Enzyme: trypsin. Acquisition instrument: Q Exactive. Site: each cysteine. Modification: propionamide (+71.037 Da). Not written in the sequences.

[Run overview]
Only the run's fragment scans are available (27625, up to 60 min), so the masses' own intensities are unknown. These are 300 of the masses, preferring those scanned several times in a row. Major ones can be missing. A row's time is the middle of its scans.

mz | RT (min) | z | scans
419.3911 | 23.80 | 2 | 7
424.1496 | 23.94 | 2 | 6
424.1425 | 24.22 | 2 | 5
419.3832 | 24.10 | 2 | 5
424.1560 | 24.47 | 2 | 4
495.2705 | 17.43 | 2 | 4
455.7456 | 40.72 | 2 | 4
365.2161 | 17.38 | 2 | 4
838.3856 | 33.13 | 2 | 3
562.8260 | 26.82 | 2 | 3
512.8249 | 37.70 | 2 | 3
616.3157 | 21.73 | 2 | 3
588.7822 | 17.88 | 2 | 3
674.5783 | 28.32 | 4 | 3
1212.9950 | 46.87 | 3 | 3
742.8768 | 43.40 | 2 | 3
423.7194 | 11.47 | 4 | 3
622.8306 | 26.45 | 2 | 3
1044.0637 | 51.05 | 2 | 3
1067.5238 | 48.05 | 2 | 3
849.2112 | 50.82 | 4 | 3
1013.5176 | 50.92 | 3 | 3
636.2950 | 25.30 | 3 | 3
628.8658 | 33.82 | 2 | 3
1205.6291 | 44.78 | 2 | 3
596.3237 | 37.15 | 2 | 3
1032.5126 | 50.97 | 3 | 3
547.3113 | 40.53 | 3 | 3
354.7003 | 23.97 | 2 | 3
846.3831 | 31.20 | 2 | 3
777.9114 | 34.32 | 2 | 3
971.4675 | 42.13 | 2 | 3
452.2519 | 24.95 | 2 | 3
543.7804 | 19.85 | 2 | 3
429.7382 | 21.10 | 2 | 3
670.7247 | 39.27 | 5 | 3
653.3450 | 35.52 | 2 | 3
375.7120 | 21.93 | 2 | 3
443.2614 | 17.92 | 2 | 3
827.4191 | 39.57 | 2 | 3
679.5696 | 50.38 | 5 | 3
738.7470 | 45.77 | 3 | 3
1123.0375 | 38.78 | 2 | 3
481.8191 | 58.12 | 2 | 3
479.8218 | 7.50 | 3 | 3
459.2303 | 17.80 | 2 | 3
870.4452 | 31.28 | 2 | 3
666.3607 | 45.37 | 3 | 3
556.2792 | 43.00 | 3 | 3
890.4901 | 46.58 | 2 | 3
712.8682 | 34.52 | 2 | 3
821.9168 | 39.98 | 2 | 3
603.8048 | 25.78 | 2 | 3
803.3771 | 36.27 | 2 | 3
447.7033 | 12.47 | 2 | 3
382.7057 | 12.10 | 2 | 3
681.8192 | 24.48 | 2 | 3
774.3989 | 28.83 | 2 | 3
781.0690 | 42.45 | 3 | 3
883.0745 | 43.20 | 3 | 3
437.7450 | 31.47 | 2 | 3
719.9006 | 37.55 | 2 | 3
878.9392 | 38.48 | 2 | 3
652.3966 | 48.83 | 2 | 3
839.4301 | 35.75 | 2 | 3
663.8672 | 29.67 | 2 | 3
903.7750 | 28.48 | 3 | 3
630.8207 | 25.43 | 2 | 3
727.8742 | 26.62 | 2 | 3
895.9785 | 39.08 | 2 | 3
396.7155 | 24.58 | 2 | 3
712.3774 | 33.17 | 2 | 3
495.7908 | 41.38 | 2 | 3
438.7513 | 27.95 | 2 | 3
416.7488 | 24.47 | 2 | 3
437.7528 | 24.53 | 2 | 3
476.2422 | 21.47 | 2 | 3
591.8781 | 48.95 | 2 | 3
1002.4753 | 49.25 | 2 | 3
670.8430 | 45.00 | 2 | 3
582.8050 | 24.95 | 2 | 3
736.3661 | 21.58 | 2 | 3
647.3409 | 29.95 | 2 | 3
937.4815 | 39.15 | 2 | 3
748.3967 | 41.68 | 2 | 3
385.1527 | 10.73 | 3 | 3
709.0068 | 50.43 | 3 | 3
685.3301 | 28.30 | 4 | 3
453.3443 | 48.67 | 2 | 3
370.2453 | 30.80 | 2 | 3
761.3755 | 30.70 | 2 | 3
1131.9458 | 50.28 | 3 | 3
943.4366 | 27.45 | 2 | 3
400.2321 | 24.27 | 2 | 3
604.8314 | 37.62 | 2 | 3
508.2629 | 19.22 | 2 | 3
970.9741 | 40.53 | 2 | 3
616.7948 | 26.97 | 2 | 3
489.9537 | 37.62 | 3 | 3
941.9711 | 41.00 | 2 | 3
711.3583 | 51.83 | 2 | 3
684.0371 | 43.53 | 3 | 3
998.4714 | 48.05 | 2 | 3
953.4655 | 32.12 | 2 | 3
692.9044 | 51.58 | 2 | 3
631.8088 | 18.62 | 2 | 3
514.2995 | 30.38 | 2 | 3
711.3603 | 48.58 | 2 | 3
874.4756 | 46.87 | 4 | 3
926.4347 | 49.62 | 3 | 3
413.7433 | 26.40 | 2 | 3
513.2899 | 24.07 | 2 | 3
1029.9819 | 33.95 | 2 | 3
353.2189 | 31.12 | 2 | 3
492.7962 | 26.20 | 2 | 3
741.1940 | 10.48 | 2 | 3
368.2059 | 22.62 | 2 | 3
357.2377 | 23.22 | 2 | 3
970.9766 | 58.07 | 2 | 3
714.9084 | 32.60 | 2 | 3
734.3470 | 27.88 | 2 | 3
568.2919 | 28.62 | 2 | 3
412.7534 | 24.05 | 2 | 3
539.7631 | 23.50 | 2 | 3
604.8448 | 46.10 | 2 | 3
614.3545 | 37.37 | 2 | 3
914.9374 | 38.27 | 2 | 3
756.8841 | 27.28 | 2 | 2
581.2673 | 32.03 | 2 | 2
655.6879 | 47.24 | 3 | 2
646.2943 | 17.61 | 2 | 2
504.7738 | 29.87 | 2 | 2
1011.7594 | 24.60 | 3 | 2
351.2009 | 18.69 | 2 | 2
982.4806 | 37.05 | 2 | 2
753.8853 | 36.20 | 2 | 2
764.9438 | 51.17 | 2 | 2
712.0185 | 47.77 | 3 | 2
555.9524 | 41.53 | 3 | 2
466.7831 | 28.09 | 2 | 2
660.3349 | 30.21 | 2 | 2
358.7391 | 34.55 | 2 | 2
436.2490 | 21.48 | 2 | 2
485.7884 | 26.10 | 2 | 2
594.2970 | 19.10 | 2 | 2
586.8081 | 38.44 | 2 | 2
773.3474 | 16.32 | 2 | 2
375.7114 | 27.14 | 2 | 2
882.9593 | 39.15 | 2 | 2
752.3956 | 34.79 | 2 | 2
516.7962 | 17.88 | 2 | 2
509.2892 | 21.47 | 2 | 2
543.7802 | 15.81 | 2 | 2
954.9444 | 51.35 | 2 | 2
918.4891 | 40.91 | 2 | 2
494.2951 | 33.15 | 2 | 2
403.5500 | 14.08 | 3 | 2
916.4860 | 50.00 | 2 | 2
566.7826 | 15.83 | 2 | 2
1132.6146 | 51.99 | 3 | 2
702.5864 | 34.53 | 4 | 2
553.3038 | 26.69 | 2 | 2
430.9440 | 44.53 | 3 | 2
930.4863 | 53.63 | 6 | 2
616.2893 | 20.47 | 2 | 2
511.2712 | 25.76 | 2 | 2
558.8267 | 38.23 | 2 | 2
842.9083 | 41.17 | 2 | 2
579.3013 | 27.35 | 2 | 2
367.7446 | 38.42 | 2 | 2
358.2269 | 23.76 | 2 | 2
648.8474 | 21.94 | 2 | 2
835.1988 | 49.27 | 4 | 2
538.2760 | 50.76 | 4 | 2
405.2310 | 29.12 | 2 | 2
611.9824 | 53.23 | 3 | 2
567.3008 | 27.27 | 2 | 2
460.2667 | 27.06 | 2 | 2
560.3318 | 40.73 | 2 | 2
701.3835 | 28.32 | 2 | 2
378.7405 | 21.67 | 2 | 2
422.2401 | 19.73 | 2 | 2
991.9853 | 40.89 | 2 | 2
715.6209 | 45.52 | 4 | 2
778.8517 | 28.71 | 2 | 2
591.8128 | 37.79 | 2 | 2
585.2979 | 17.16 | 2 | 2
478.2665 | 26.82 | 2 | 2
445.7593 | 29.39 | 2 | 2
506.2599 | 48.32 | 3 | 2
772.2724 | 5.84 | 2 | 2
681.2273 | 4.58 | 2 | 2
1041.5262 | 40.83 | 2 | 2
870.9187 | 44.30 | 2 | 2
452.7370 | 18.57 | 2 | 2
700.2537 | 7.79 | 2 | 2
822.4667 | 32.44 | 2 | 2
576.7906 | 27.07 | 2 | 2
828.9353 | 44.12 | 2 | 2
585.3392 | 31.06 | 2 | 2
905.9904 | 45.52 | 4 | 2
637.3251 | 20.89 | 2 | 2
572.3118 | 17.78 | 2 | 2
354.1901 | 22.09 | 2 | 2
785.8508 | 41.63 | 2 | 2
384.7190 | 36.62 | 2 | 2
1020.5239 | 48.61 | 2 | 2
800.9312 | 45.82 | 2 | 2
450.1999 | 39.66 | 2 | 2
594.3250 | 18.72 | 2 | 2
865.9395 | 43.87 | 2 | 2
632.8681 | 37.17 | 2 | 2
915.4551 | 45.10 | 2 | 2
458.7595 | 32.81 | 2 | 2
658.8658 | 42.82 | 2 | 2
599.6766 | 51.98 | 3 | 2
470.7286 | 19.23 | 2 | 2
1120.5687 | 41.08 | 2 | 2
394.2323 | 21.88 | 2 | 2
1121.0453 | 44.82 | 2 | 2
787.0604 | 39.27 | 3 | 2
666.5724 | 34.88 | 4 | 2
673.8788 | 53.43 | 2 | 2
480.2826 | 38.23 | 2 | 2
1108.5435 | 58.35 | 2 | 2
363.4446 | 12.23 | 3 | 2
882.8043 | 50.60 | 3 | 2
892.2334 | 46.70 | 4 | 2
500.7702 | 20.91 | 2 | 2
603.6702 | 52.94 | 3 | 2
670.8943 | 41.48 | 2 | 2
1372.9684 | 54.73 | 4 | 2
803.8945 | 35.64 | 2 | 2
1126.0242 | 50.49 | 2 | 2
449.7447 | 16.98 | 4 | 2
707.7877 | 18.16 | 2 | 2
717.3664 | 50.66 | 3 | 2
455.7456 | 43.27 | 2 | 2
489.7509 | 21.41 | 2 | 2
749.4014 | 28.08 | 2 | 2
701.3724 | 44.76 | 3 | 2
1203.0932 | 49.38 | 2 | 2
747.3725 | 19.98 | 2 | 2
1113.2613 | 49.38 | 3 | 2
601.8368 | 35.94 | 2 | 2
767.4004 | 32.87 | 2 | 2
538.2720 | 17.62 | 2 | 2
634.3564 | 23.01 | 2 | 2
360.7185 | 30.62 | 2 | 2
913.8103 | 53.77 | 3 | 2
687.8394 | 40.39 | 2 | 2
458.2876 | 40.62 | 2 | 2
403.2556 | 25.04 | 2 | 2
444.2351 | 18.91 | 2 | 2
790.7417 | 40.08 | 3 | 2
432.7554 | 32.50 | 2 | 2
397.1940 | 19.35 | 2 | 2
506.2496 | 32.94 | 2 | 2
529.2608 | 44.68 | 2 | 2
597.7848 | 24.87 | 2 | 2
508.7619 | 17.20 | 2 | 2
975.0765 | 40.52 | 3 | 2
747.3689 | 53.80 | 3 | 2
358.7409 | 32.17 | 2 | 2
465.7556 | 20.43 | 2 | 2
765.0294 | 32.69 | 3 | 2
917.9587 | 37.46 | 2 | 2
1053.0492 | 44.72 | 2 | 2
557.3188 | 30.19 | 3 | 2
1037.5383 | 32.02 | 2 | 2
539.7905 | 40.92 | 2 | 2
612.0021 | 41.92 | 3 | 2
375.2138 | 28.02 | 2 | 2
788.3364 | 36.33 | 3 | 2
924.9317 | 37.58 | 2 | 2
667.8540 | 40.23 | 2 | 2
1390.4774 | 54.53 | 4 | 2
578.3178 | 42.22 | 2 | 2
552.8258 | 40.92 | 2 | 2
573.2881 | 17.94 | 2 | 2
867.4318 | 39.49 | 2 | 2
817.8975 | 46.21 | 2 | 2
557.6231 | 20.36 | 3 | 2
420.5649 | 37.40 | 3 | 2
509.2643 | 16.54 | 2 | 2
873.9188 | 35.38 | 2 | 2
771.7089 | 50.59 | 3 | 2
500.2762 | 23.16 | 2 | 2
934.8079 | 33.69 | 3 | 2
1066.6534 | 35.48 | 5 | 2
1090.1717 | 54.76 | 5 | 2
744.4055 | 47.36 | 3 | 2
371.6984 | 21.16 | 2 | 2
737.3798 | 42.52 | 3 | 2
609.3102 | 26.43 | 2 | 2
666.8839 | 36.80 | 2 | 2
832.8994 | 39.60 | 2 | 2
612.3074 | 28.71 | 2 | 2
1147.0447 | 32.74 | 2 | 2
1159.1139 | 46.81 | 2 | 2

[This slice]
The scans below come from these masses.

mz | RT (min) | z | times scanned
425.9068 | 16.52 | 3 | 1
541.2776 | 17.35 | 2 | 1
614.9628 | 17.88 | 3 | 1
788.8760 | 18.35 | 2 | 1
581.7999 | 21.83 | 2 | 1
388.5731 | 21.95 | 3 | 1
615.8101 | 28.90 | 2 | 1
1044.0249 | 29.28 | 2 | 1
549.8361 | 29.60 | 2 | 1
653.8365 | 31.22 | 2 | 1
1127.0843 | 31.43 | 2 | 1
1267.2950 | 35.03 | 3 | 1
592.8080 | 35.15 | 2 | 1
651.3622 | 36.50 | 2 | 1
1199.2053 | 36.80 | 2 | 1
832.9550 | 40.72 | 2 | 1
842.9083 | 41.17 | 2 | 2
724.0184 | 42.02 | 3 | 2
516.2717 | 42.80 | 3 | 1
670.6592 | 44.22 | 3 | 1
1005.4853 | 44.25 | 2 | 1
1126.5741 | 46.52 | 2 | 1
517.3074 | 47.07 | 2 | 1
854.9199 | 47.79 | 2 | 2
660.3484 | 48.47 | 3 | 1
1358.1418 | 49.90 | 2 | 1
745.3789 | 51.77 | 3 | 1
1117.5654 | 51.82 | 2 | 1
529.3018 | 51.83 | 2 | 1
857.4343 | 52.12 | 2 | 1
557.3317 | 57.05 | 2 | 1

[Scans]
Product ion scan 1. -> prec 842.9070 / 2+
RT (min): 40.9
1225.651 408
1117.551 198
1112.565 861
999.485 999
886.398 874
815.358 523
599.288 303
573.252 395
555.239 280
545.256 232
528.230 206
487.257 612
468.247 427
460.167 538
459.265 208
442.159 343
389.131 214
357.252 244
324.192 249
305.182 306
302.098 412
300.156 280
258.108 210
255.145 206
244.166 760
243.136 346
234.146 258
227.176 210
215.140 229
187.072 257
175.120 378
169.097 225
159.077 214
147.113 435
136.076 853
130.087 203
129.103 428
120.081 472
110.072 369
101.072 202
Annotation: y1+ +K = 147.113; y2+ +S = 234.146; y3+ +A = 305.182; y4+ +Y = 468.247; y5+ +M = 599.288; y7+ +SE = 815.358; y8+ +A = 886.398; y9+ +L = 999.485; y10+ +I = 1112.565; y11+ +I = 1225.651; b2+ +AS = 159.077; b5+ +N[Deamidated]GE = 460.167; b6+ +I = 573.252; y1-H2O+ = 129.103; y1-NH3+ = 130.087; b5-H2O+ = 442.159; b6-H2O+ = 555.239; a6+ = 545.256; internal GE = 187.072; internal EI-CO = 215.140; internal II = 227.176; internal EI = 243.136; internal GEI = 300.156; internal N[Deamidated]GE = 302.098; internal SN[Deamidated]GE = 389.131; imm. Y = 136.076
Plausible peptides:
  ASN[Deamidated]GEIILASEMYASK (fairly confident, 95%)

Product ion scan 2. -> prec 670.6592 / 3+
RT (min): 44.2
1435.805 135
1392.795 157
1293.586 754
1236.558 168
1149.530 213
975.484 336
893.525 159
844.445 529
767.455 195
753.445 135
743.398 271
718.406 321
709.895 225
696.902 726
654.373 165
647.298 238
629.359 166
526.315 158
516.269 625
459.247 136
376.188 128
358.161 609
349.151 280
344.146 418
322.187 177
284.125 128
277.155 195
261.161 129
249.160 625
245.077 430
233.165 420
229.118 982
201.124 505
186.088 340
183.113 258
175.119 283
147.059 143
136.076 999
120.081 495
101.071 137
Annotation: y1+ +R = 175.119; y2+ +F = 322.187; y3+ +H = 459.247; y4+ +G = 516.269; y5+ +I = 629.359; y6+ +N = 743.398; y7+ +T = 844.445; y8+ +M = 975.484; y9+ +C = 1149.530; y10+ +S = 1236.558; y11+ +G = 1293.586; y11++ = 647.298; b2+ +ID = 229.118; b3+ +E = 358.161; a2+ = 201.124; internal FI-CO = 233.165; internal DE = 245.077; internal FI = 261.161; internal DEV = 344.146; internal EVF = 376.188; imm. F = 120.081
Plausible peptides:
  IDEVFIGSCMTNIGHFR (confident, 99%)

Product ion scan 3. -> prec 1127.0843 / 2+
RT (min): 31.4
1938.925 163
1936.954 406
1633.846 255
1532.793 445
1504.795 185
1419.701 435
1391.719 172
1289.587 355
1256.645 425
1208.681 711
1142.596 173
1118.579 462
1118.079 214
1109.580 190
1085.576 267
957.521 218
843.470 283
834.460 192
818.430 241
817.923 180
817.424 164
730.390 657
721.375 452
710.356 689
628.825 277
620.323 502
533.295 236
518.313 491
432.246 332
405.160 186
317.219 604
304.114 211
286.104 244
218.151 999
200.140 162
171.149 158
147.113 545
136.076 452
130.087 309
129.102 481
Annotation: y1+ +K = 147.113; y2+ +A = 218.151; y3+ +V = 317.219; y4+ +D = 432.246; y5+ +T = 533.295; y6+ +S = 620.323; y7+ +T = 721.375; y8+ +L = 834.460; b4+ = 518.313; b6+ +PD = 730.390; b7+ +I = 843.470; b8+ +N = 957.521; b9+ +Q = 1085.576; b10+ +G = 1142.596; b11+ +N = 1256.645; b11++ = 628.825; b12+ +Y = 1419.701; b12++ = 710.356; b13+ +L = 1532.793; b14+ +T = 1633.846; b14++ = 817.424; b17+ +STD = 1936.954; y1-H2O+ = 129.102; y1-NH3+ = 130.087; y2-H2O+ = 200.140; a2+ = 171.149; a12+ = 1391.719; a13+ = 1504.795; precursor-H2O++ = 1118.079; precursor-NH3++ = 1118.579; internal STD-H2O = 286.104; internal STD = 304.114; internal TSTD = 405.160; imm. Y = 136.076; b14++ M+1 = 817.923; b14++ M+2 = 818.430
Plausible peptides:
  VVYRPDINQGNYLTSTDVAK (confident, 99%)

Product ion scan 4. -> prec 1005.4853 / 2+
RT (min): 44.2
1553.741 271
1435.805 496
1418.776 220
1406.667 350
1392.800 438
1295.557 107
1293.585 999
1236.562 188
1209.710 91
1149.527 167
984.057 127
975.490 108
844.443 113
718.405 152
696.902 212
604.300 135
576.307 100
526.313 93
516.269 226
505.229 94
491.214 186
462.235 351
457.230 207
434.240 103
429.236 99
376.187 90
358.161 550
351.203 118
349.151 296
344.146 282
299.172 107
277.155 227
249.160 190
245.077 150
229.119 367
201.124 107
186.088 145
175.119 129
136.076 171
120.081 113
The same neutral mass as scan 2, at another charge and at about the same time. Shared peaks include that scan's b3+, y1+, y4+, y7+, y8+, y9+, y10+ and y11+.
Annotation: y1+ +R = 175.119; y4+ +GHF = 516.269; y7+ +TNI = 844.443; y8+ +M = 975.490; y9+ +C = 1149.527; y10+ +S = 1236.562; y11+ +G = 1293.585; y12+ +I = 1406.667; y13+ +F = 1553.741; b2+ +ID = 229.119; b3+ +E = 358.161; b4+ +V = 457.230; b5+ +F = 604.300; a2+ = 201.124; a4+ = 429.236; a5+ = 576.307; internal DE = 245.077; internal DEV = 344.146; internal EVF = 376.187; internal DEVF = 491.214; imm. F = 120.081
Plausible peptides:
  IDEVFIGSCMTNIGHFR (confident, 99%)

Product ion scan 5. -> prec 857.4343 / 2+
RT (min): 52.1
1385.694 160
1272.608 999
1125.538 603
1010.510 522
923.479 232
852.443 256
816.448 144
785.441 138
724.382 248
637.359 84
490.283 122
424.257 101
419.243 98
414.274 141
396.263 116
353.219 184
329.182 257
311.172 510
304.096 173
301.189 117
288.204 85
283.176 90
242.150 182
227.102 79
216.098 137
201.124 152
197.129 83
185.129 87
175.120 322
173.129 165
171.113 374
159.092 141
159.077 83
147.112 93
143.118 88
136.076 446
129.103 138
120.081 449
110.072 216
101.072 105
Annotation: y1+ +R = 175.120; y2+ +I = 288.204; y3+ +M = 419.243; y4+ +A = 490.283; y6+ +SF = 724.382; y7+ +Q = 852.443; y8+ +A = 923.479; y9+ +S = 1010.510; y10+ +D = 1125.538; y11+ +F = 1272.608; y12+ +I = 1385.694; b2+ +IG = 171.113; b3+ +A = 242.150; b4+ +S = 329.182; b4-H2O+ = 311.172; b5-H2O+ = 424.257; a2+ = 143.118; a4+ = 301.189; internal AS = 159.077; internal SI-CO = 173.129; internal SI = 201.124; internal QS = 216.098; imm. Q = 101.072; imm. F = 120.081
Plausible peptides:
  IGASIFDSAQSFAMIR (tentative, 50%)
  LGASIFDSAQSFAMIR (tentative, 50%)
I/L variants: identical fragment masses.

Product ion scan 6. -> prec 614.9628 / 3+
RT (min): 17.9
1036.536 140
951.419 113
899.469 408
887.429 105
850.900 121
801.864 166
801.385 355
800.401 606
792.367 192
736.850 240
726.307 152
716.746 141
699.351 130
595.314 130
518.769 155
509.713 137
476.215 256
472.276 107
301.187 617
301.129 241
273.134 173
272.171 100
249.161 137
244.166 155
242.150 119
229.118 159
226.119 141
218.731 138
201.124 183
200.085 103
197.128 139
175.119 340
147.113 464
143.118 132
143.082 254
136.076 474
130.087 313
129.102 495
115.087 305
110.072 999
Annotation: y1+ +R = 175.119; y6+ = 699.351; y7+ +T = 800.401; y8+ +V = 899.469; y9+ +H = 1036.536; y9++ = 518.769; y13++ = 736.850; y15++ +VE = 850.900; b2+ +AA = 143.082; b3+ +V = 242.150; y14-H2O++ = 792.367; a2+ = 115.087; internal VT = 201.124; internal VE = 229.118; internal YH-CO = 273.134; internal YH = 301.129; imm. H = 110.072; imm. Y = 136.076
Plausible peptides:
  AAVESADYHVTTSQHAR (confident, 99%)

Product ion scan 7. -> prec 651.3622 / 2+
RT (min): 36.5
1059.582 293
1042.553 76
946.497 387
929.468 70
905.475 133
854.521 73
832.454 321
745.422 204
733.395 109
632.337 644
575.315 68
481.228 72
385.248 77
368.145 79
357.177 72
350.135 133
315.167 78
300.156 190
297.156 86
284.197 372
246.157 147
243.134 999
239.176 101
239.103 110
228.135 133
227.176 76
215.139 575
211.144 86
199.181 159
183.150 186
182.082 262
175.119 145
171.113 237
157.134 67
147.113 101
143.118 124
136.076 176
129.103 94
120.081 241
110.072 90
Annotation: y1+ +R = 175.119; y2+ +A = 246.157; y5+ +SLE = 575.315; y6+ +G = 632.337; y7+ +I = 745.422; y8+ +S = 832.454; y9+ +N = 946.497; y10+ +L = 1059.582; b2+ +LE = 243.134; y9-NH3+ = 929.468; y10-NH3+ = 1042.553; a2+ = 215.139; internal IG-CO = 143.118; internal IG = 171.113; internal LN = 228.135; internal LNS-H2O = 297.156; internal LNS = 315.167; internal ELN = 357.177
Plausible peptides:
  LELNSIGSLEAR (fairly confident, 90%)

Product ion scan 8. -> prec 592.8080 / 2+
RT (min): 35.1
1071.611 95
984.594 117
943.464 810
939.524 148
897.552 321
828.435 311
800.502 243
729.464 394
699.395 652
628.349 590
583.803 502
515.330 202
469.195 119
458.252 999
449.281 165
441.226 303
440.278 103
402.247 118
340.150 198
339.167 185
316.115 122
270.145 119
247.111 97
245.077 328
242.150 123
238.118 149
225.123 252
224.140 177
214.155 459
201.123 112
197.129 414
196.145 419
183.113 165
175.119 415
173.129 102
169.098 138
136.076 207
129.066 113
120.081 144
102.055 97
Annotation: y1+ +R = 175.119; y3+ +PW = 458.252; y6+ +AGI = 699.395; y7+ +E = 828.435; y8+ +D = 943.464; b2+ +QL = 242.150; y3-NH3+ = 441.226; b2-H2O+ = 224.140; b2-NH3+ = 225.123; b3-H2O+ = 339.167; b3-NH3+ = 340.150; b4-NH3+ = 469.195; a2+ = 214.155; precursor-H2O++ = 583.803; internal AG = 129.066; internal DE = 245.077; internal DEA = 316.115; imm. E = 102.055
Plausible peptides:
  QLDEAGIPWR (confident, 99%)

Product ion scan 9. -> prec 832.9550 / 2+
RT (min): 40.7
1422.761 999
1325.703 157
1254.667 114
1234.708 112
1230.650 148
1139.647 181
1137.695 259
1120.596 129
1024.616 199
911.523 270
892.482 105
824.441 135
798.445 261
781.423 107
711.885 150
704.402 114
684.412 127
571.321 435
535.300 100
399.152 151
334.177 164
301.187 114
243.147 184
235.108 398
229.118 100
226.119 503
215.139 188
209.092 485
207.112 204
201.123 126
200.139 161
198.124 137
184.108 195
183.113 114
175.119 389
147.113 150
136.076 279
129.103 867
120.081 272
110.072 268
Annotation: y1+ +R = 175.119; y5+ = 571.321; y6+ +L = 684.412; y7+ +N = 798.445; y8+ +L = 911.523; y9+ +L = 1024.616; y10+ +D = 1139.647; y11+ +D = 1254.667; y12+ +A = 1325.703; y13+ +P = 1422.761; y13++ = 711.885; b2+ +NK = 243.147; y7-NH3+ = 781.423; b2-NH3+ = 226.119; b12-H2O+ = 1230.650; precursor-NH3++ = 824.441; internal DL-CO = 201.123; internal DL = 229.118; internal PADD = 399.152
Plausible peptides:
  NKPADDLLNLPGLER (confident, 99%)

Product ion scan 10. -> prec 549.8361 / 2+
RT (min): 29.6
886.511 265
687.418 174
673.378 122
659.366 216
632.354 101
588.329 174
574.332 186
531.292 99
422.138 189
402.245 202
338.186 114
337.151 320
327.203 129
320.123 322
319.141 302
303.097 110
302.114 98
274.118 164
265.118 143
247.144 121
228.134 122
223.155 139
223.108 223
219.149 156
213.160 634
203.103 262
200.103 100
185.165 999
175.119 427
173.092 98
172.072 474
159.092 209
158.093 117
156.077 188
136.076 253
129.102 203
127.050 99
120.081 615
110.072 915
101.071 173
Annotation: y1+ +R = 175.119; y5+ = 574.332; y6+ +I = 687.418; y8+ +AQ = 886.511; b2+ +LV = 213.160; y1-NH3+ = 158.093; a2+ = 185.165; imm. Q = 101.071
Plausible peptides:
  LVAQISALQR (leaning, 75%)

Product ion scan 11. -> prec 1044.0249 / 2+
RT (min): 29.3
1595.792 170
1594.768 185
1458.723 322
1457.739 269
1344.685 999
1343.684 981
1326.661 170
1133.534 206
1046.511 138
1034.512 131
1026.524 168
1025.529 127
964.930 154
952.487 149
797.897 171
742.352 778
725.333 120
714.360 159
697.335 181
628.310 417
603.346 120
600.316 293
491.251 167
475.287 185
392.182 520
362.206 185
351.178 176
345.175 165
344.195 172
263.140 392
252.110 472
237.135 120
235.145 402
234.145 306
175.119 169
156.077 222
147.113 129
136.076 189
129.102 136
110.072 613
Annotation: y1+ +K = 147.113; y2+ +S = 234.145; y3+ +Q = 362.206; y4+ +L = 475.287; y5+ +Q = 603.346; y9+ = 1046.511; y10+ +S = 1133.534; y12+ +PL = 1343.684; y13+ +N = 1457.739; y14+ +H = 1594.768; y14++ = 797.897; b2+ +YV = 263.140; b3+ +E = 392.182; b4+ +V = 491.251; b5+ +H = 628.310; b6+ +N = 742.352; b8+ +PL = 952.487; y1-H2O+ = 129.102; y3-H2O+ = 344.195; y3-NH3+ = 345.175; y12-NH3+ = 1326.661; b6-NH3+ = 725.333; a2+ = 235.145; a5+ = 600.316; a6+ = 714.360; precursor-NH3++ = 1034.512; internal VH = 237.135; internal HN = 252.110; internal VHN = 351.178; imm. H = 110.072; imm. Y = 136.076; y12+ M+1 = 1344.685
Plausible peptides:
  YVEVHNPLSANEEQLQSK via the M+2 peak (confident, 99%)

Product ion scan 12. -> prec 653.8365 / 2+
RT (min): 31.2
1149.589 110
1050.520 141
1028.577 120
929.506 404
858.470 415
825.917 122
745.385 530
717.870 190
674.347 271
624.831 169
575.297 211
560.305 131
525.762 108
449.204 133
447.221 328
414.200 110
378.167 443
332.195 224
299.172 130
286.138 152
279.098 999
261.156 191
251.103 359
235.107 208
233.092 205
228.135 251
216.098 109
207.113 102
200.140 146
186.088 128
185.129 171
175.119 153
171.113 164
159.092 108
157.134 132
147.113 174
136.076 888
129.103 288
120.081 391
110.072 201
Annotation: y1+ +K = 147.113; y2+ +N = 261.156; y3+ +A = 332.195; y4+ +D = 447.221; y5+ +I = 560.305; y6+ +N = 674.347; y7+ +A = 745.385; y8+ +L = 858.470; y9+ +A = 929.506; y10+ +V = 1028.577; b2+ +YD = 279.098; b3+ +V = 378.167; b4+ +A = 449.204; y1-H2O+ = 129.103; a2+ = 251.103; internal AL-CO = 157.134; internal VA = 171.113; internal AL = 185.129; internal AN = 186.088; internal NI-CO = 200.140; internal NI = 228.135; internal DVA = 286.138; internal LAN = 299.172; internal ANID = 414.200; imm. Y = 136.076
Plausible peptides:
  YDVALANIDANK (confident, 99%)

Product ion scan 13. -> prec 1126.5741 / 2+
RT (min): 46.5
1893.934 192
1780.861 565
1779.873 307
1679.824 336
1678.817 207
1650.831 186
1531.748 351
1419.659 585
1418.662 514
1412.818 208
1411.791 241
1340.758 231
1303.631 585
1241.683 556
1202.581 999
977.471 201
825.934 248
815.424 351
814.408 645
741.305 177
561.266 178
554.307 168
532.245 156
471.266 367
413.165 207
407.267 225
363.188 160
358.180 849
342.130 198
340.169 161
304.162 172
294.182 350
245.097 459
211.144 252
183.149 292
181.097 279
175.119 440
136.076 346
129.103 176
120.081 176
Annotation: y1+ +R = 175.119; y2+ +E = 304.162; y5+ +GAE = 561.266; y8+ +PGV = 814.408; y9+ +Y = 977.471; y12+ +PGA = 1202.581; y13+ +T = 1303.631; y14+ +D = 1418.662; y15+ +I = 1531.748; y16+ +F = 1678.817; y17+ +T = 1779.873; b2+ +M[Oxidation]P = 245.097; b3+ +L = 358.180; b4+ +I = 471.266; b2-CH4SO+ = 181.097; b3-CH4SO+ = 294.182; b3-H2O+ = 340.169; b4-CH4SO+ = 407.267; b5-H2O+ = 554.307; internal PL-CO = 183.149; internal PL = 211.144; imm. F = 120.081; imm. Y = 136.076; y14+ M+1 = 1419.659; y16+ M+1 = 1679.824; y17+ M+1 = 1780.861
Plausible peptides:
  M[Oxidation]PLITFIDTPGAYPGVGAEER via the M+2 peak (tentative, 45%)
  M[Oxidation]PIITFIDTPGAYPGVGAEER via the M+2 peak (tentative, 45%)
I/L variants: identical fragment masses.

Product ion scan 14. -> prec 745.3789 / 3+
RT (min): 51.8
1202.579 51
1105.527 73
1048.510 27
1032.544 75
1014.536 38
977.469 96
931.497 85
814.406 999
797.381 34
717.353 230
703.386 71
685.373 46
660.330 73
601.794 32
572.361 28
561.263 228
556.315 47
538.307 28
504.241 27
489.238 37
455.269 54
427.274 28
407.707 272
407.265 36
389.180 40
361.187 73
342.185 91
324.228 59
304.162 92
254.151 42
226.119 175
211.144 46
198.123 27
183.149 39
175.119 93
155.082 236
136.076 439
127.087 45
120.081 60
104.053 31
Annotation: y1+ +R = 175.119; y2+ +E = 304.162; y4+ +AE = 504.241; y5+ +G = 561.263; y6+ +V = 660.330; y7+ +G = 717.353; y8+ +P = 814.406; y8++ = 407.707; y9+ +Y = 977.469; y9++ = 489.238; y10+ +A = 1048.510; y11+ +G = 1105.527; y12+ +P = 1202.579; y12++ = 601.794; b3+ +MPL = 342.185; b4+ +I = 455.269; b5+ +T = 556.315; b6+ +F = 703.386; b8+ +ID = 931.497; b9+ +T = 1032.544; y8-NH3+ = 797.381; b5-H2O+ = 538.307; b6-H2O+ = 685.373; b9-H2O+ = 1014.536; a4+ = 427.274; internal PG-CO = 127.087; internal PG = 155.082; internal PL-CO = 183.149; internal PL = 211.144; internal PGA = 226.119; internal PGV = 254.151; internal PLI = 324.228; internal PGAY = 389.180; imm. M = 104.053; imm. F = 120.081; imm. Y = 136.076
Plausible peptides:
  MPLITFIDTPGAYPGVGAEER (tentative, 50%)
  MPIITFIDTPGAYPGVGAEER (tentative, 50%)
I/L variants: identical fragment masses.

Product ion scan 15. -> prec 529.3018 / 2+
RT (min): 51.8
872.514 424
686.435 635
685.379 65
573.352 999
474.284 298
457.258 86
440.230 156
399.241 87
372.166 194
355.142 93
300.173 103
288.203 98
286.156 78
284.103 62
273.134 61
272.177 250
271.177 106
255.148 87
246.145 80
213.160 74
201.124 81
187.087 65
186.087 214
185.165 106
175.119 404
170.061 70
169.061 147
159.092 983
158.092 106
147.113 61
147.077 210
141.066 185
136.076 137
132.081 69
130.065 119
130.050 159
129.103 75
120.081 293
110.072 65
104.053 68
Annotation: y1+ +R = 175.119; y2+ +L = 288.203; y3+ +W = 474.284; y4+ +V = 573.352; y5+ +I = 686.435; y6+ +W = 872.514; b2+ +AN = 186.087; b3+ +W = 372.166; y2-NH3+ = 271.177; y3-NH3+ = 457.258; b2-NH3+ = 169.061; b3-NH3+ = 355.142; a2+ = 158.092; internal IV-CO = 185.165; internal IV = 213.160; internal WI-CO = 272.177; internal VW = 286.156; internal WI = 300.173; internal WIV = 399.241; imm. W = 159.092
Plausible peptides:
  ANWIVWLR (confident, 99%)

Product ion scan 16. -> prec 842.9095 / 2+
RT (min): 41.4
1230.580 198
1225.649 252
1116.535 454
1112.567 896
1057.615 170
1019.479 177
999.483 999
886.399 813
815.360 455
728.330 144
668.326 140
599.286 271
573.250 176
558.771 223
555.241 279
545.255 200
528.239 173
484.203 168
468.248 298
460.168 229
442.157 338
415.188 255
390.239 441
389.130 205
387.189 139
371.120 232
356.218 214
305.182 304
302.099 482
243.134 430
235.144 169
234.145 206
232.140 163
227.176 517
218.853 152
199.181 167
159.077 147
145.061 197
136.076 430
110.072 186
The same precursor as scan 1. The peaks in common include scan 1's y3+, y4+, y5+, y7+, y8+, y9+, y10+ and y11+.
Annotation: y2+ +SK = 234.145; y3+ +A = 305.182; y4+ +Y = 468.248; y5+ +M = 599.286; y6+ +E = 728.330; y7+ +S = 815.360; y8+ +A = 886.399; y9+ +L = 999.483; y10+ +I = 1112.567; y11+ +I = 1225.649; b2+ +AS = 159.077; b5+ +N[Deamidated]GE = 460.168; b6+ +I = 573.250; b5-H2O+ = 442.157; b6-H2O+ = 555.241; b7-H2O+ = 668.326; a6+ = 545.255; internal II-CO = 199.181; internal II = 227.176; internal EI = 243.134; internal N[Deamidated]GE = 302.099; internal EII = 356.218; internal SN[Deamidated]GE = 389.130; imm. Y = 136.076
Plausible peptides:
  ASN[Deamidated]GEIILASEMYASK (fairly confident, 95%)

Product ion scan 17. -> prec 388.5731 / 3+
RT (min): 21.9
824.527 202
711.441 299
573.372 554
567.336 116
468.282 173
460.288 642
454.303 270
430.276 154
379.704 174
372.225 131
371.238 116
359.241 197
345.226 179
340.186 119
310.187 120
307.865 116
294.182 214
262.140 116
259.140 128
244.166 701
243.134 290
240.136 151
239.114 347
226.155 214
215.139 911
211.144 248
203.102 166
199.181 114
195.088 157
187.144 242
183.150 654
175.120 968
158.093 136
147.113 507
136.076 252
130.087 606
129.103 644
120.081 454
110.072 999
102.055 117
Annotation: y1+ +K = 147.113; y2+ +P = 244.166; y4+ +PL = 454.303; y6+ +EK = 711.441; y7+ +I = 824.527; y8+++ +P = 307.865; b2+ +LE = 243.134; b3+ +P = 340.186; y1-H2O+ = 129.103; y1-NH3+ = 130.087; y2-H2O+ = 226.155; a2+ = 215.139; internal PIEK = 468.282; imm. E = 102.055
Plausible peptides:
  LEPIEKPLPK (confident, 99%)

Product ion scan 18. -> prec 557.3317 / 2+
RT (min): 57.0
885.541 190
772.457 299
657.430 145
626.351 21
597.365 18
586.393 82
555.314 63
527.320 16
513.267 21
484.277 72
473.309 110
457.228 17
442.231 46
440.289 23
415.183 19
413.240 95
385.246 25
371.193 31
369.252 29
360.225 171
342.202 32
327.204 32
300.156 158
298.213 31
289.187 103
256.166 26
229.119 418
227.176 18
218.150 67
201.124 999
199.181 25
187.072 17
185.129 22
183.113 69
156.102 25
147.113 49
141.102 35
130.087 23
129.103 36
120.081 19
Annotation: y1+ +K = 147.113; y2+ +A = 218.150; y3+ +A = 289.187; y4+ +A = 360.225; y5+ +I = 473.309; y6+ +L = 586.393; y7+ +A = 657.430; y8+ +D = 772.457; y9+ +L = 885.541; b2+ +DL = 229.119; b3+ +L = 342.202; b4+ +D = 457.228; y1-H2O+ = 129.103; y1-NH3+ = 130.087; a2+ = 201.124; internal AL = 185.129; internal DA = 187.072; internal LL-CO = 199.181; internal LL = 227.176; internal IAA = 256.166; internal ALI = 298.213; internal LDA = 300.156; internal IAAA = 327.204; internal ALIA = 369.252; internal LLDA = 413.240
Plausible peptides:
  DLLDALIAAAK (confident, 99%)

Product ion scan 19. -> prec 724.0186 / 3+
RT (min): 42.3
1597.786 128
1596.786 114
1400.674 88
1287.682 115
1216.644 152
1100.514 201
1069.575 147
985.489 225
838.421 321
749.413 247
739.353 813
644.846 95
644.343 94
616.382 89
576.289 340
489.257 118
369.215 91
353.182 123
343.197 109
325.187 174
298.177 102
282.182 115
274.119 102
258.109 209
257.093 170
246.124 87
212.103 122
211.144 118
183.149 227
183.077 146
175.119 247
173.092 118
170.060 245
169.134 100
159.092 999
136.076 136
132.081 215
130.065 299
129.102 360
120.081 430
Annotation: nothing assigned
Plausible peptides: unidentified
A peptide near this m/z would explain some peaks: EAGLLTSPIAFTNTHSVGVVR [z=3] - y1+ = 175.119; b3+ = 258.109; y6+ = 616.382; y10+ = 1069.575; y11+ = 1216.644; y12+ = 1287.682

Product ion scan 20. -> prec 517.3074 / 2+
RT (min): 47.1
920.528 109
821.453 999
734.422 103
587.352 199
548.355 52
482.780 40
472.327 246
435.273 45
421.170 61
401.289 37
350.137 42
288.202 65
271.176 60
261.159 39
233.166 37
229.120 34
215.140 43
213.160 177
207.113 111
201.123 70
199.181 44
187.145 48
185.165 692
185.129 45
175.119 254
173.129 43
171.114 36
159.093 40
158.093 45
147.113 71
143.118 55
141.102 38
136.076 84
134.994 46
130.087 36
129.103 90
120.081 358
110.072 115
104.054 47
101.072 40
Annotation: y1+ +R = 175.119; y2+ +L = 288.202; y3+ +L = 401.289; y4+ +A = 472.327; y5+ +D = 587.352; y6+ +F = 734.422; y7+ +S = 821.453; y8+ +V = 920.528; b2+ +LV = 213.160; y1-NH3+ = 158.093; y2-NH3+ = 271.176; a2+ = 185.165; internal AL = 185.129; internal SFD = 350.137; internal SFDA = 421.170; imm. F = 120.081
Plausible peptides:
  LVSFDALLR (confident, 99%)

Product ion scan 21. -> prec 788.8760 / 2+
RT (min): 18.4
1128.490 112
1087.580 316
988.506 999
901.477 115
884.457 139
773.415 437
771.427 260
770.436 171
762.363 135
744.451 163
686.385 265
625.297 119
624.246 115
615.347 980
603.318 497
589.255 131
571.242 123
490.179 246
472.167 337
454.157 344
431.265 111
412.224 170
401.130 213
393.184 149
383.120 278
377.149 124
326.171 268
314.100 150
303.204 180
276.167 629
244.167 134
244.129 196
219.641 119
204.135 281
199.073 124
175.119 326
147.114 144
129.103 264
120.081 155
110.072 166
Annotation: y1+ +K = 147.114; y2+ +G = 204.135; y3+ +V = 303.204; y5+ +GA = 431.265; y7+ +PS = 615.347; y8+ +A = 686.385; y9+ +S = 773.415; y10+ +Q = 901.477; y11+ +S = 988.506; y12+ +V = 1087.580; b5+ = 490.179; b6+ +V = 589.255; y1-H2O+ = 129.103; y10-NH3+ = 884.457; b2-H2O+ = 199.073; b3-H2O+ = 314.100; b4-H2O+ = 401.130; b5-H2O+ = 472.167; b6-H2O+ = 571.242; b12-H2O+ = 1128.490
Plausible peptides:
  ESDSAVSQSAPSGAVGK (confident, 99%)

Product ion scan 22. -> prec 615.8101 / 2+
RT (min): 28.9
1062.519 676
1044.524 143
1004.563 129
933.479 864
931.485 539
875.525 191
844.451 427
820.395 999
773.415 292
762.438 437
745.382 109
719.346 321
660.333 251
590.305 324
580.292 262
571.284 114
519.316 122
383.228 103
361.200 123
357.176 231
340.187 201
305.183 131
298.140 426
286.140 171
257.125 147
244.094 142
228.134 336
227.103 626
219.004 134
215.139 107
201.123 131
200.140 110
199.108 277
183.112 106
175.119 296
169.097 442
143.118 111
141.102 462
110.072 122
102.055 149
Annotation: y1+ +R = 175.119; y2+ +W = 361.200; y4+ +TQ = 590.305; y5+ +E = 719.346; y6+ +T = 820.395; y7+ +L = 933.479; y8+ +E = 1062.519; y9++ +P = 580.292; b2+ +AP = 169.097; b3+ +E = 298.140; y9-H2O++ = 571.284; a2+ = 141.102; internal PE-CO = 199.108; internal LT = 215.139; internal PE = 227.103; internal PEL = 340.187; imm. E = 102.055
Plausible peptides:
  APELTETQWR (confident, 99%)
Likely interfering peptide: INELGSVTIASK [z=2] - b2+ = 228.134; y3+ = 305.183; b3+ = 357.176; y5+ = 519.316; y8+ = 762.438; y9+ = 875.525; y10+ = 1004.563

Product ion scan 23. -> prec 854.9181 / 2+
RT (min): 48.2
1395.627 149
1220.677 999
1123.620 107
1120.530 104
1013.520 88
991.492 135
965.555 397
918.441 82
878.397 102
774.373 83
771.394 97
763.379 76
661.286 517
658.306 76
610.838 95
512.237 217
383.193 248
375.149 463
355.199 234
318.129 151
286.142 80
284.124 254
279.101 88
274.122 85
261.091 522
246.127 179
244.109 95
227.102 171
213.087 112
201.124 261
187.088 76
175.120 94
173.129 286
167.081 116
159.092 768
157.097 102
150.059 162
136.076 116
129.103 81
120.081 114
Annotation: y1+ +R = 175.120; y6+ = 763.379; y7+ +D = 878.397; y8+ +L = 991.492; y9+ +E = 1120.530; y12+ +GSM = 1395.627; b2+ +TV = 201.124; y11-NH3++ = 661.286; a2+ = 173.129
Plausible peptides:
  TVLGSMELDEMLSQR (confident, 99%)

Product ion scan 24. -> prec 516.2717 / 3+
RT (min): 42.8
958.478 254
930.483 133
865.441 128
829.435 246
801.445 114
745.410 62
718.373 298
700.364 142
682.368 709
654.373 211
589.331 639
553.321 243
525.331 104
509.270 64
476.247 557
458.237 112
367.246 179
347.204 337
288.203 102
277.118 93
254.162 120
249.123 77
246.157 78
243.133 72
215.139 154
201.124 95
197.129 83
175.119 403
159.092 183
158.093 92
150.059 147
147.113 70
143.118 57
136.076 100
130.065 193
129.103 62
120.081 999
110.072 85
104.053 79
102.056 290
Annotation: y1+ +R = 175.119; y2+ +A = 246.157; y3+ +T = 347.204; y4+ +E = 476.247; y5+ +L = 589.331; y6+ +E = 718.373; y7+ +F = 865.441; b2+ +RP = 254.162; b3+ +L = 367.246; b4+ +W = 553.321; b5+ +E = 682.368; b6+ +F = 829.435; b7+ +E = 958.478; y1-NH3+ = 158.093; y4-H2O+ = 458.237; y6-H2O+ = 700.364; a4+ = 525.331; a5+ = 654.373; a6+ = 801.445; a7+ = 930.483; internal EL-CO = 215.139; internal EL = 243.133; internal EF-CO = 249.123; internal EF = 277.118; imm. E = 102.056; imm. F = 120.081; imm. W = 159.092
Plausible peptides:
  RPLWEFELETAR (confident, 99%)

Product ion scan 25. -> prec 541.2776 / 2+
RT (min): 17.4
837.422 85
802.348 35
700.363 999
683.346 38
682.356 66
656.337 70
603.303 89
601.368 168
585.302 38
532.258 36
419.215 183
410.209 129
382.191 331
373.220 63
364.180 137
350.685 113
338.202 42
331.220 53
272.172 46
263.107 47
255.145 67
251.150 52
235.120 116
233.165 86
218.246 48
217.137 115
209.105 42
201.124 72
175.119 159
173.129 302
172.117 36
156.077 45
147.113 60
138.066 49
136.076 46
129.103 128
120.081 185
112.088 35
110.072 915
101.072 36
Annotation: y1+ +R = 175.119; y2+ +P = 272.172; y3+ +T = 373.220; y6+ +PTE = 700.363; y6++ = 350.685; y7+ +H = 837.422; y7++ = 419.215; b3+ +MLH = 382.191; y2-NH3+ = 255.145; y5-H2O+ = 585.302; y6-H2O+ = 682.356; y7-H2O++ = 410.209; b3-H2O+ = 364.180; a2+ = 217.137; internal HP = 235.120; internal LH = 251.150; imm. H = 110.072; imm. R-NH3 = 112.088
Plausible peptides:
  MLHPTETPR (confident, 99%)

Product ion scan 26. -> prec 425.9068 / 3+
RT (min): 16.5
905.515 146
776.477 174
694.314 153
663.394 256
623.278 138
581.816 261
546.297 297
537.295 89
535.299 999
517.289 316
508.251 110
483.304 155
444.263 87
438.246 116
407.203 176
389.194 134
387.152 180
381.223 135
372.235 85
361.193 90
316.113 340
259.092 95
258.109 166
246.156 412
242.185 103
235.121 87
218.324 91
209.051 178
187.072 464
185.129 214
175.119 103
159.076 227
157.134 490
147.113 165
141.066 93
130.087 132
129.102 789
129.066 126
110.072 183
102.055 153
Annotation: y1+ +K = 147.113; y3+ +PH = 381.223; y4+ +G = 438.246; y5+ +P = 535.299; y6+ +K = 663.394; y7+ +L = 776.477; y8+ +E = 905.515; y10++ +GE = 546.297; y11++ +A = 581.816; b2+ +LA = 185.129; y1-H2O+ = 129.102; y1-NH3+ = 130.087; y8-H2O++ = 444.263; y10-H2O++ = 537.295; a2+ = 157.134; internal AG = 129.066; internal GE-CO = 159.076; internal GE = 187.072; internal PH = 235.121; internal LK = 242.185; internal AGE = 258.109; internal EE = 259.092; internal GEE = 316.113; internal AGEE = 387.152; internal PGPH = 389.194; imm. E = 102.055; imm. H = 110.072
Plausible peptides:
  LAGEELKPGPHK (confident, 99%)

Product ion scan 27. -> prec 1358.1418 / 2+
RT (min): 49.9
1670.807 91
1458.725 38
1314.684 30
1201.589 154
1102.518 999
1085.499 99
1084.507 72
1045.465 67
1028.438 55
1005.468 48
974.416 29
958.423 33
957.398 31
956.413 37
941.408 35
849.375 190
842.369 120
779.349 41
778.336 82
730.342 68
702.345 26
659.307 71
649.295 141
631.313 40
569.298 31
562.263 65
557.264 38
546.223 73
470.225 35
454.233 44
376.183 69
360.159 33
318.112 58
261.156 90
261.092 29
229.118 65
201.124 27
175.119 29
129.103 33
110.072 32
Annotation: y2+ +NK = 261.156; y3+ +D = 376.183; y4+ +W = 562.263; y5+ +S = 649.295; y6+ +E = 778.336; y7+ +A = 849.375; y9+ +GV = 1005.468; y10+ +P = 1102.518; y11+ +V = 1201.589; y14+ +GSI = 1458.725; y16+ +PD = 1670.807; b2+ +DL = 229.118; b3+ +M = 360.159; b5+ +EG = 546.223; b6+ +L = 659.307; b7+ +A = 730.342; b9+ +NN = 958.423; b10+ +S = 1045.465; y1-H2O+ = 129.103; y10-H2O+ = 1084.507; y10-NH3+ = 1085.499; b9-NH3+ = 941.408; b10-NH3+ = 1028.438; a2+ = 201.124; a6+ = 631.313; internal ME = 261.092; internal MEG = 318.112; internal PGVAE = 454.233; internal PDGSI = 470.225; internal PDGSIV = 569.298
Plausible peptides:
  DLMEGLANNSPDGSIVPGVAESWDNK (confident, 98%)

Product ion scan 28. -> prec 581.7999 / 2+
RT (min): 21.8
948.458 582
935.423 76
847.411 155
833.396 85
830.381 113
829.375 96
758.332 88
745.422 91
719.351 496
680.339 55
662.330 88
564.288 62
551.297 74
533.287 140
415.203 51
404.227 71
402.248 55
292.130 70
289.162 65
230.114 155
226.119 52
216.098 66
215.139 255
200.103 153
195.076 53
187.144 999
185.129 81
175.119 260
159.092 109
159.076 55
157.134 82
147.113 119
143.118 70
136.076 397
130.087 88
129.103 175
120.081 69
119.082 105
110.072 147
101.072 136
Annotation: y1+ +R = 175.119; y2+ +N = 289.162; y3+ +I = 402.248; y4+ +M = 533.287; y5+ +E = 662.330; y6+ +G = 719.351; y7+ +Q = 847.411; y8+ +T = 948.458; b2+ +TI = 215.139; y7-NH3+ = 830.381; y7-H2O++ = 415.203; a2+ = 187.144; internal TQ = 230.114; imm. Q = 101.072
Plausible peptides:
  TITQGEMINR (confident, 99%)

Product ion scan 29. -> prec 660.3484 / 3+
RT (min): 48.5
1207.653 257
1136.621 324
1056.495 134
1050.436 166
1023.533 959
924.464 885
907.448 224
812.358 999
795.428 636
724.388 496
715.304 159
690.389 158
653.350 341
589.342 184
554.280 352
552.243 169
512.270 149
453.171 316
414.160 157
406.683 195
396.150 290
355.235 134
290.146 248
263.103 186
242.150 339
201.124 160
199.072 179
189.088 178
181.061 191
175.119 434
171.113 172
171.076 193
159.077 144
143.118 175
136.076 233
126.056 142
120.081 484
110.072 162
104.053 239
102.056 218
Annotation: y1+ +R = 175.119; y4+ +NQH = 554.280; y5+ +V = 653.350; y6+ +A = 724.388; y7+ +A = 795.428; y8+ +E = 924.464; y9+ +V = 1023.533; y9++ = 512.270; y10+ +I = 1136.621; y11+ +A = 1207.653; y8-NH3+ = 907.448; b2-H2O+ = 199.072; b5-H2O+ = 414.160; a1+ = 102.056; a2+ = 189.088; internal GL-CO = 143.118; internal GT = 159.077; internal GL = 171.113; internal GLA = 242.150; internal LGLA = 355.235; imm. H = 110.072
Plausible peptides:
  ESGGTGLGLAIVEAAVNQHR (fairly confident, 90%)

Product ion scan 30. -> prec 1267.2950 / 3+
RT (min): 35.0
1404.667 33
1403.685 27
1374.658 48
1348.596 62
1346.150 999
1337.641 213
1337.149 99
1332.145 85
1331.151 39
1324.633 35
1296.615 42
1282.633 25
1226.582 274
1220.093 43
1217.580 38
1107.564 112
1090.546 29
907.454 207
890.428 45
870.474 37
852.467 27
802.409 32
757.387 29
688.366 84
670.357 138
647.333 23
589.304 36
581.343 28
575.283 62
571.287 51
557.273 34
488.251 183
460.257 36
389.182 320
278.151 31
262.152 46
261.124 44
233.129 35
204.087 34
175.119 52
Annotation: nothing assigned
Plausible peptides: unassigned

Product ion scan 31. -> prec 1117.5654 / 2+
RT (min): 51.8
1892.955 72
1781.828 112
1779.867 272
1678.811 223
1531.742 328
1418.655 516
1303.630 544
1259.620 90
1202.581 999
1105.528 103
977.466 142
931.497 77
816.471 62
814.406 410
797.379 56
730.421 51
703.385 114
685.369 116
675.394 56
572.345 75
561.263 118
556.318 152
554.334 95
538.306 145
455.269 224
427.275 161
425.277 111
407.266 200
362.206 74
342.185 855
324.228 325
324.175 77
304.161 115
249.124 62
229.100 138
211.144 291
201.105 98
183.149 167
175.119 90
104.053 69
Annotation: y1+ +R = 175.119; y2+ +E = 304.161; y5+ +GAE = 561.263; y8+ +PGV = 814.406; y9+ +Y = 977.466; y11+ +GA = 1105.528; y12+ +P = 1202.581; y13+ +T = 1303.630; y14+ +D = 1418.655; y15+ +I = 1531.742; y16+ +F = 1678.811; y17+ +T = 1779.867; y18+ +I = 1892.955; b2+ +MP = 229.100; b3+ +L = 342.185; b4+ +I = 455.269; b5+ +T = 556.318; b6+ +F = 703.385; b7+ +I = 816.471; b8+ +D = 931.497; y8-NH3+ = 797.379; b3-H2O+ = 324.175; b5-H2O+ = 538.306; b6-H2O+ = 685.369; a2+ = 201.105; a4+ = 427.275; a6+ = 675.394; internal PL-CO = 183.149; internal PL = 211.144; internal TF = 249.124; internal PLI = 324.228; internal ITF = 362.206; internal PLIT = 425.277; internal PLITF = 572.345; imm. M = 104.053
Plausible peptides:
  MPLITFIDTPGAYPGVGAEER (tentative, 50%)
  MPIITFIDTPGAYPGVGAEER (tentative, 50%)
I/L variants: identical fragment masses.

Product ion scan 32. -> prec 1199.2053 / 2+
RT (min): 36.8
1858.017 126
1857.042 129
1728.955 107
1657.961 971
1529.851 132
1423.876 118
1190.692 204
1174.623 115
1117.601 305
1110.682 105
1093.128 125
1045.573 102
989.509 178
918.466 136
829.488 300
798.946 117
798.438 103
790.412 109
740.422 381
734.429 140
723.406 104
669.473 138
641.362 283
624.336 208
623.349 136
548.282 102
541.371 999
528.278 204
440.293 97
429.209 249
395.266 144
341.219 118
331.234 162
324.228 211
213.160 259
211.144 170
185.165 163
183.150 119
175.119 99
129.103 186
Annotation: y3+ +LAK = 331.234; y5+ +PI = 541.371; y6+ +K = 669.473; y10+ = 1110.682; y13+ +AEI = 1423.876; y15+ +PH = 1657.961; y15++ = 829.488; y21++ = 1093.128; b2+ +LV = 213.160; b5+ +VGA = 440.293; b7+ +SN = 641.362; b8+ +V = 740.422; b11+ +PHA = 1045.573; b12+ +E = 1174.623; b15+ +ILE = 1529.851; b17+ +QA = 1728.955; b18+ +K = 1857.042; y1-H2O+ = 129.103; b7-H2O+ = 623.349; b7-NH3+ = 624.336; b8-NH3+ = 723.406; a2+ = 185.165; precursor-NH3++ = 1190.692; internal PI-CO = 183.150; internal PI = 211.144; internal PIL = 324.228; internal PILA = 395.266; internal PHAEI = 548.282
Plausible peptides:
  LVVGASNVPHAEILEQAKPILAK (confident, 99%)

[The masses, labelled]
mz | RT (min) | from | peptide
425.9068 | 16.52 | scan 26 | LAGEELKPGPHK
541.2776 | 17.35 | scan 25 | MLHPTETPR
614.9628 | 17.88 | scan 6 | AAVESADYHVTTSQHAR
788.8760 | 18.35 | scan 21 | ESDSAVSQSAPSGAVGK
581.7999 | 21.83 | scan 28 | TITQGEMINR
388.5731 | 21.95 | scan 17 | LEPIEKPLPK
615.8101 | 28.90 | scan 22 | APELTETQWR
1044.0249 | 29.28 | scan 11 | YVEVHNPLSANEEQLQSK via the M+2 peak
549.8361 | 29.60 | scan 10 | LVAQISALQR (uncertain)
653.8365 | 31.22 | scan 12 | YDVALANIDANK
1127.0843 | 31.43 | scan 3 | VVYRPDINQGNYLTSTDVAK
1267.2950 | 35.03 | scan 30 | unassigned
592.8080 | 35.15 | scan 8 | QLDEAGIPWR
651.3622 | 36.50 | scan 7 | LELNSIGSLEAR
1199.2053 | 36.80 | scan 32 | LVVGASNVPHAEILEQAKPILAK
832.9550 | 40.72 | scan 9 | NKPADDLLNLPGLER
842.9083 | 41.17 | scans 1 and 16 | ASN[Deamidated]GEIILASEMYASK
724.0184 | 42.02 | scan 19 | unassigned
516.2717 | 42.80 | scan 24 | RPLWEFELETAR
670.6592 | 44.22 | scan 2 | IDEVFIGSCMTNIGHFR
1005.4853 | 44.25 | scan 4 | IDEVFIGSCMTNIGHFR
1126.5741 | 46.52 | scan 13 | M[Oxidation]PLITFIDTPGAYPGVGAEER via the M+2 peak (I or L uncertain)
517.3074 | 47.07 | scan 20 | LVSFDALLR
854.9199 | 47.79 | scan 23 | TVLGSMELDEMLSQR
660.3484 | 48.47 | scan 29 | ESGGTGLGLAIVEAAVNQHR
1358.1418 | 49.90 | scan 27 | DLMEGLANNSPDGSIVPGVAESWDNK
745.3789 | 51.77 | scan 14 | MPLITFIDTPGAYPGVGAEER (I or L uncertain)
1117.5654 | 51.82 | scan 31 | MPLITFIDTPGAYPGVGAEER (I or L uncertain)
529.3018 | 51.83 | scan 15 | ANWIVWLR
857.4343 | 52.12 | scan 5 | IGASIFDSAQSFAMIR (I or L uncertain)
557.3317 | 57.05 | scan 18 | DLLDALIAAAK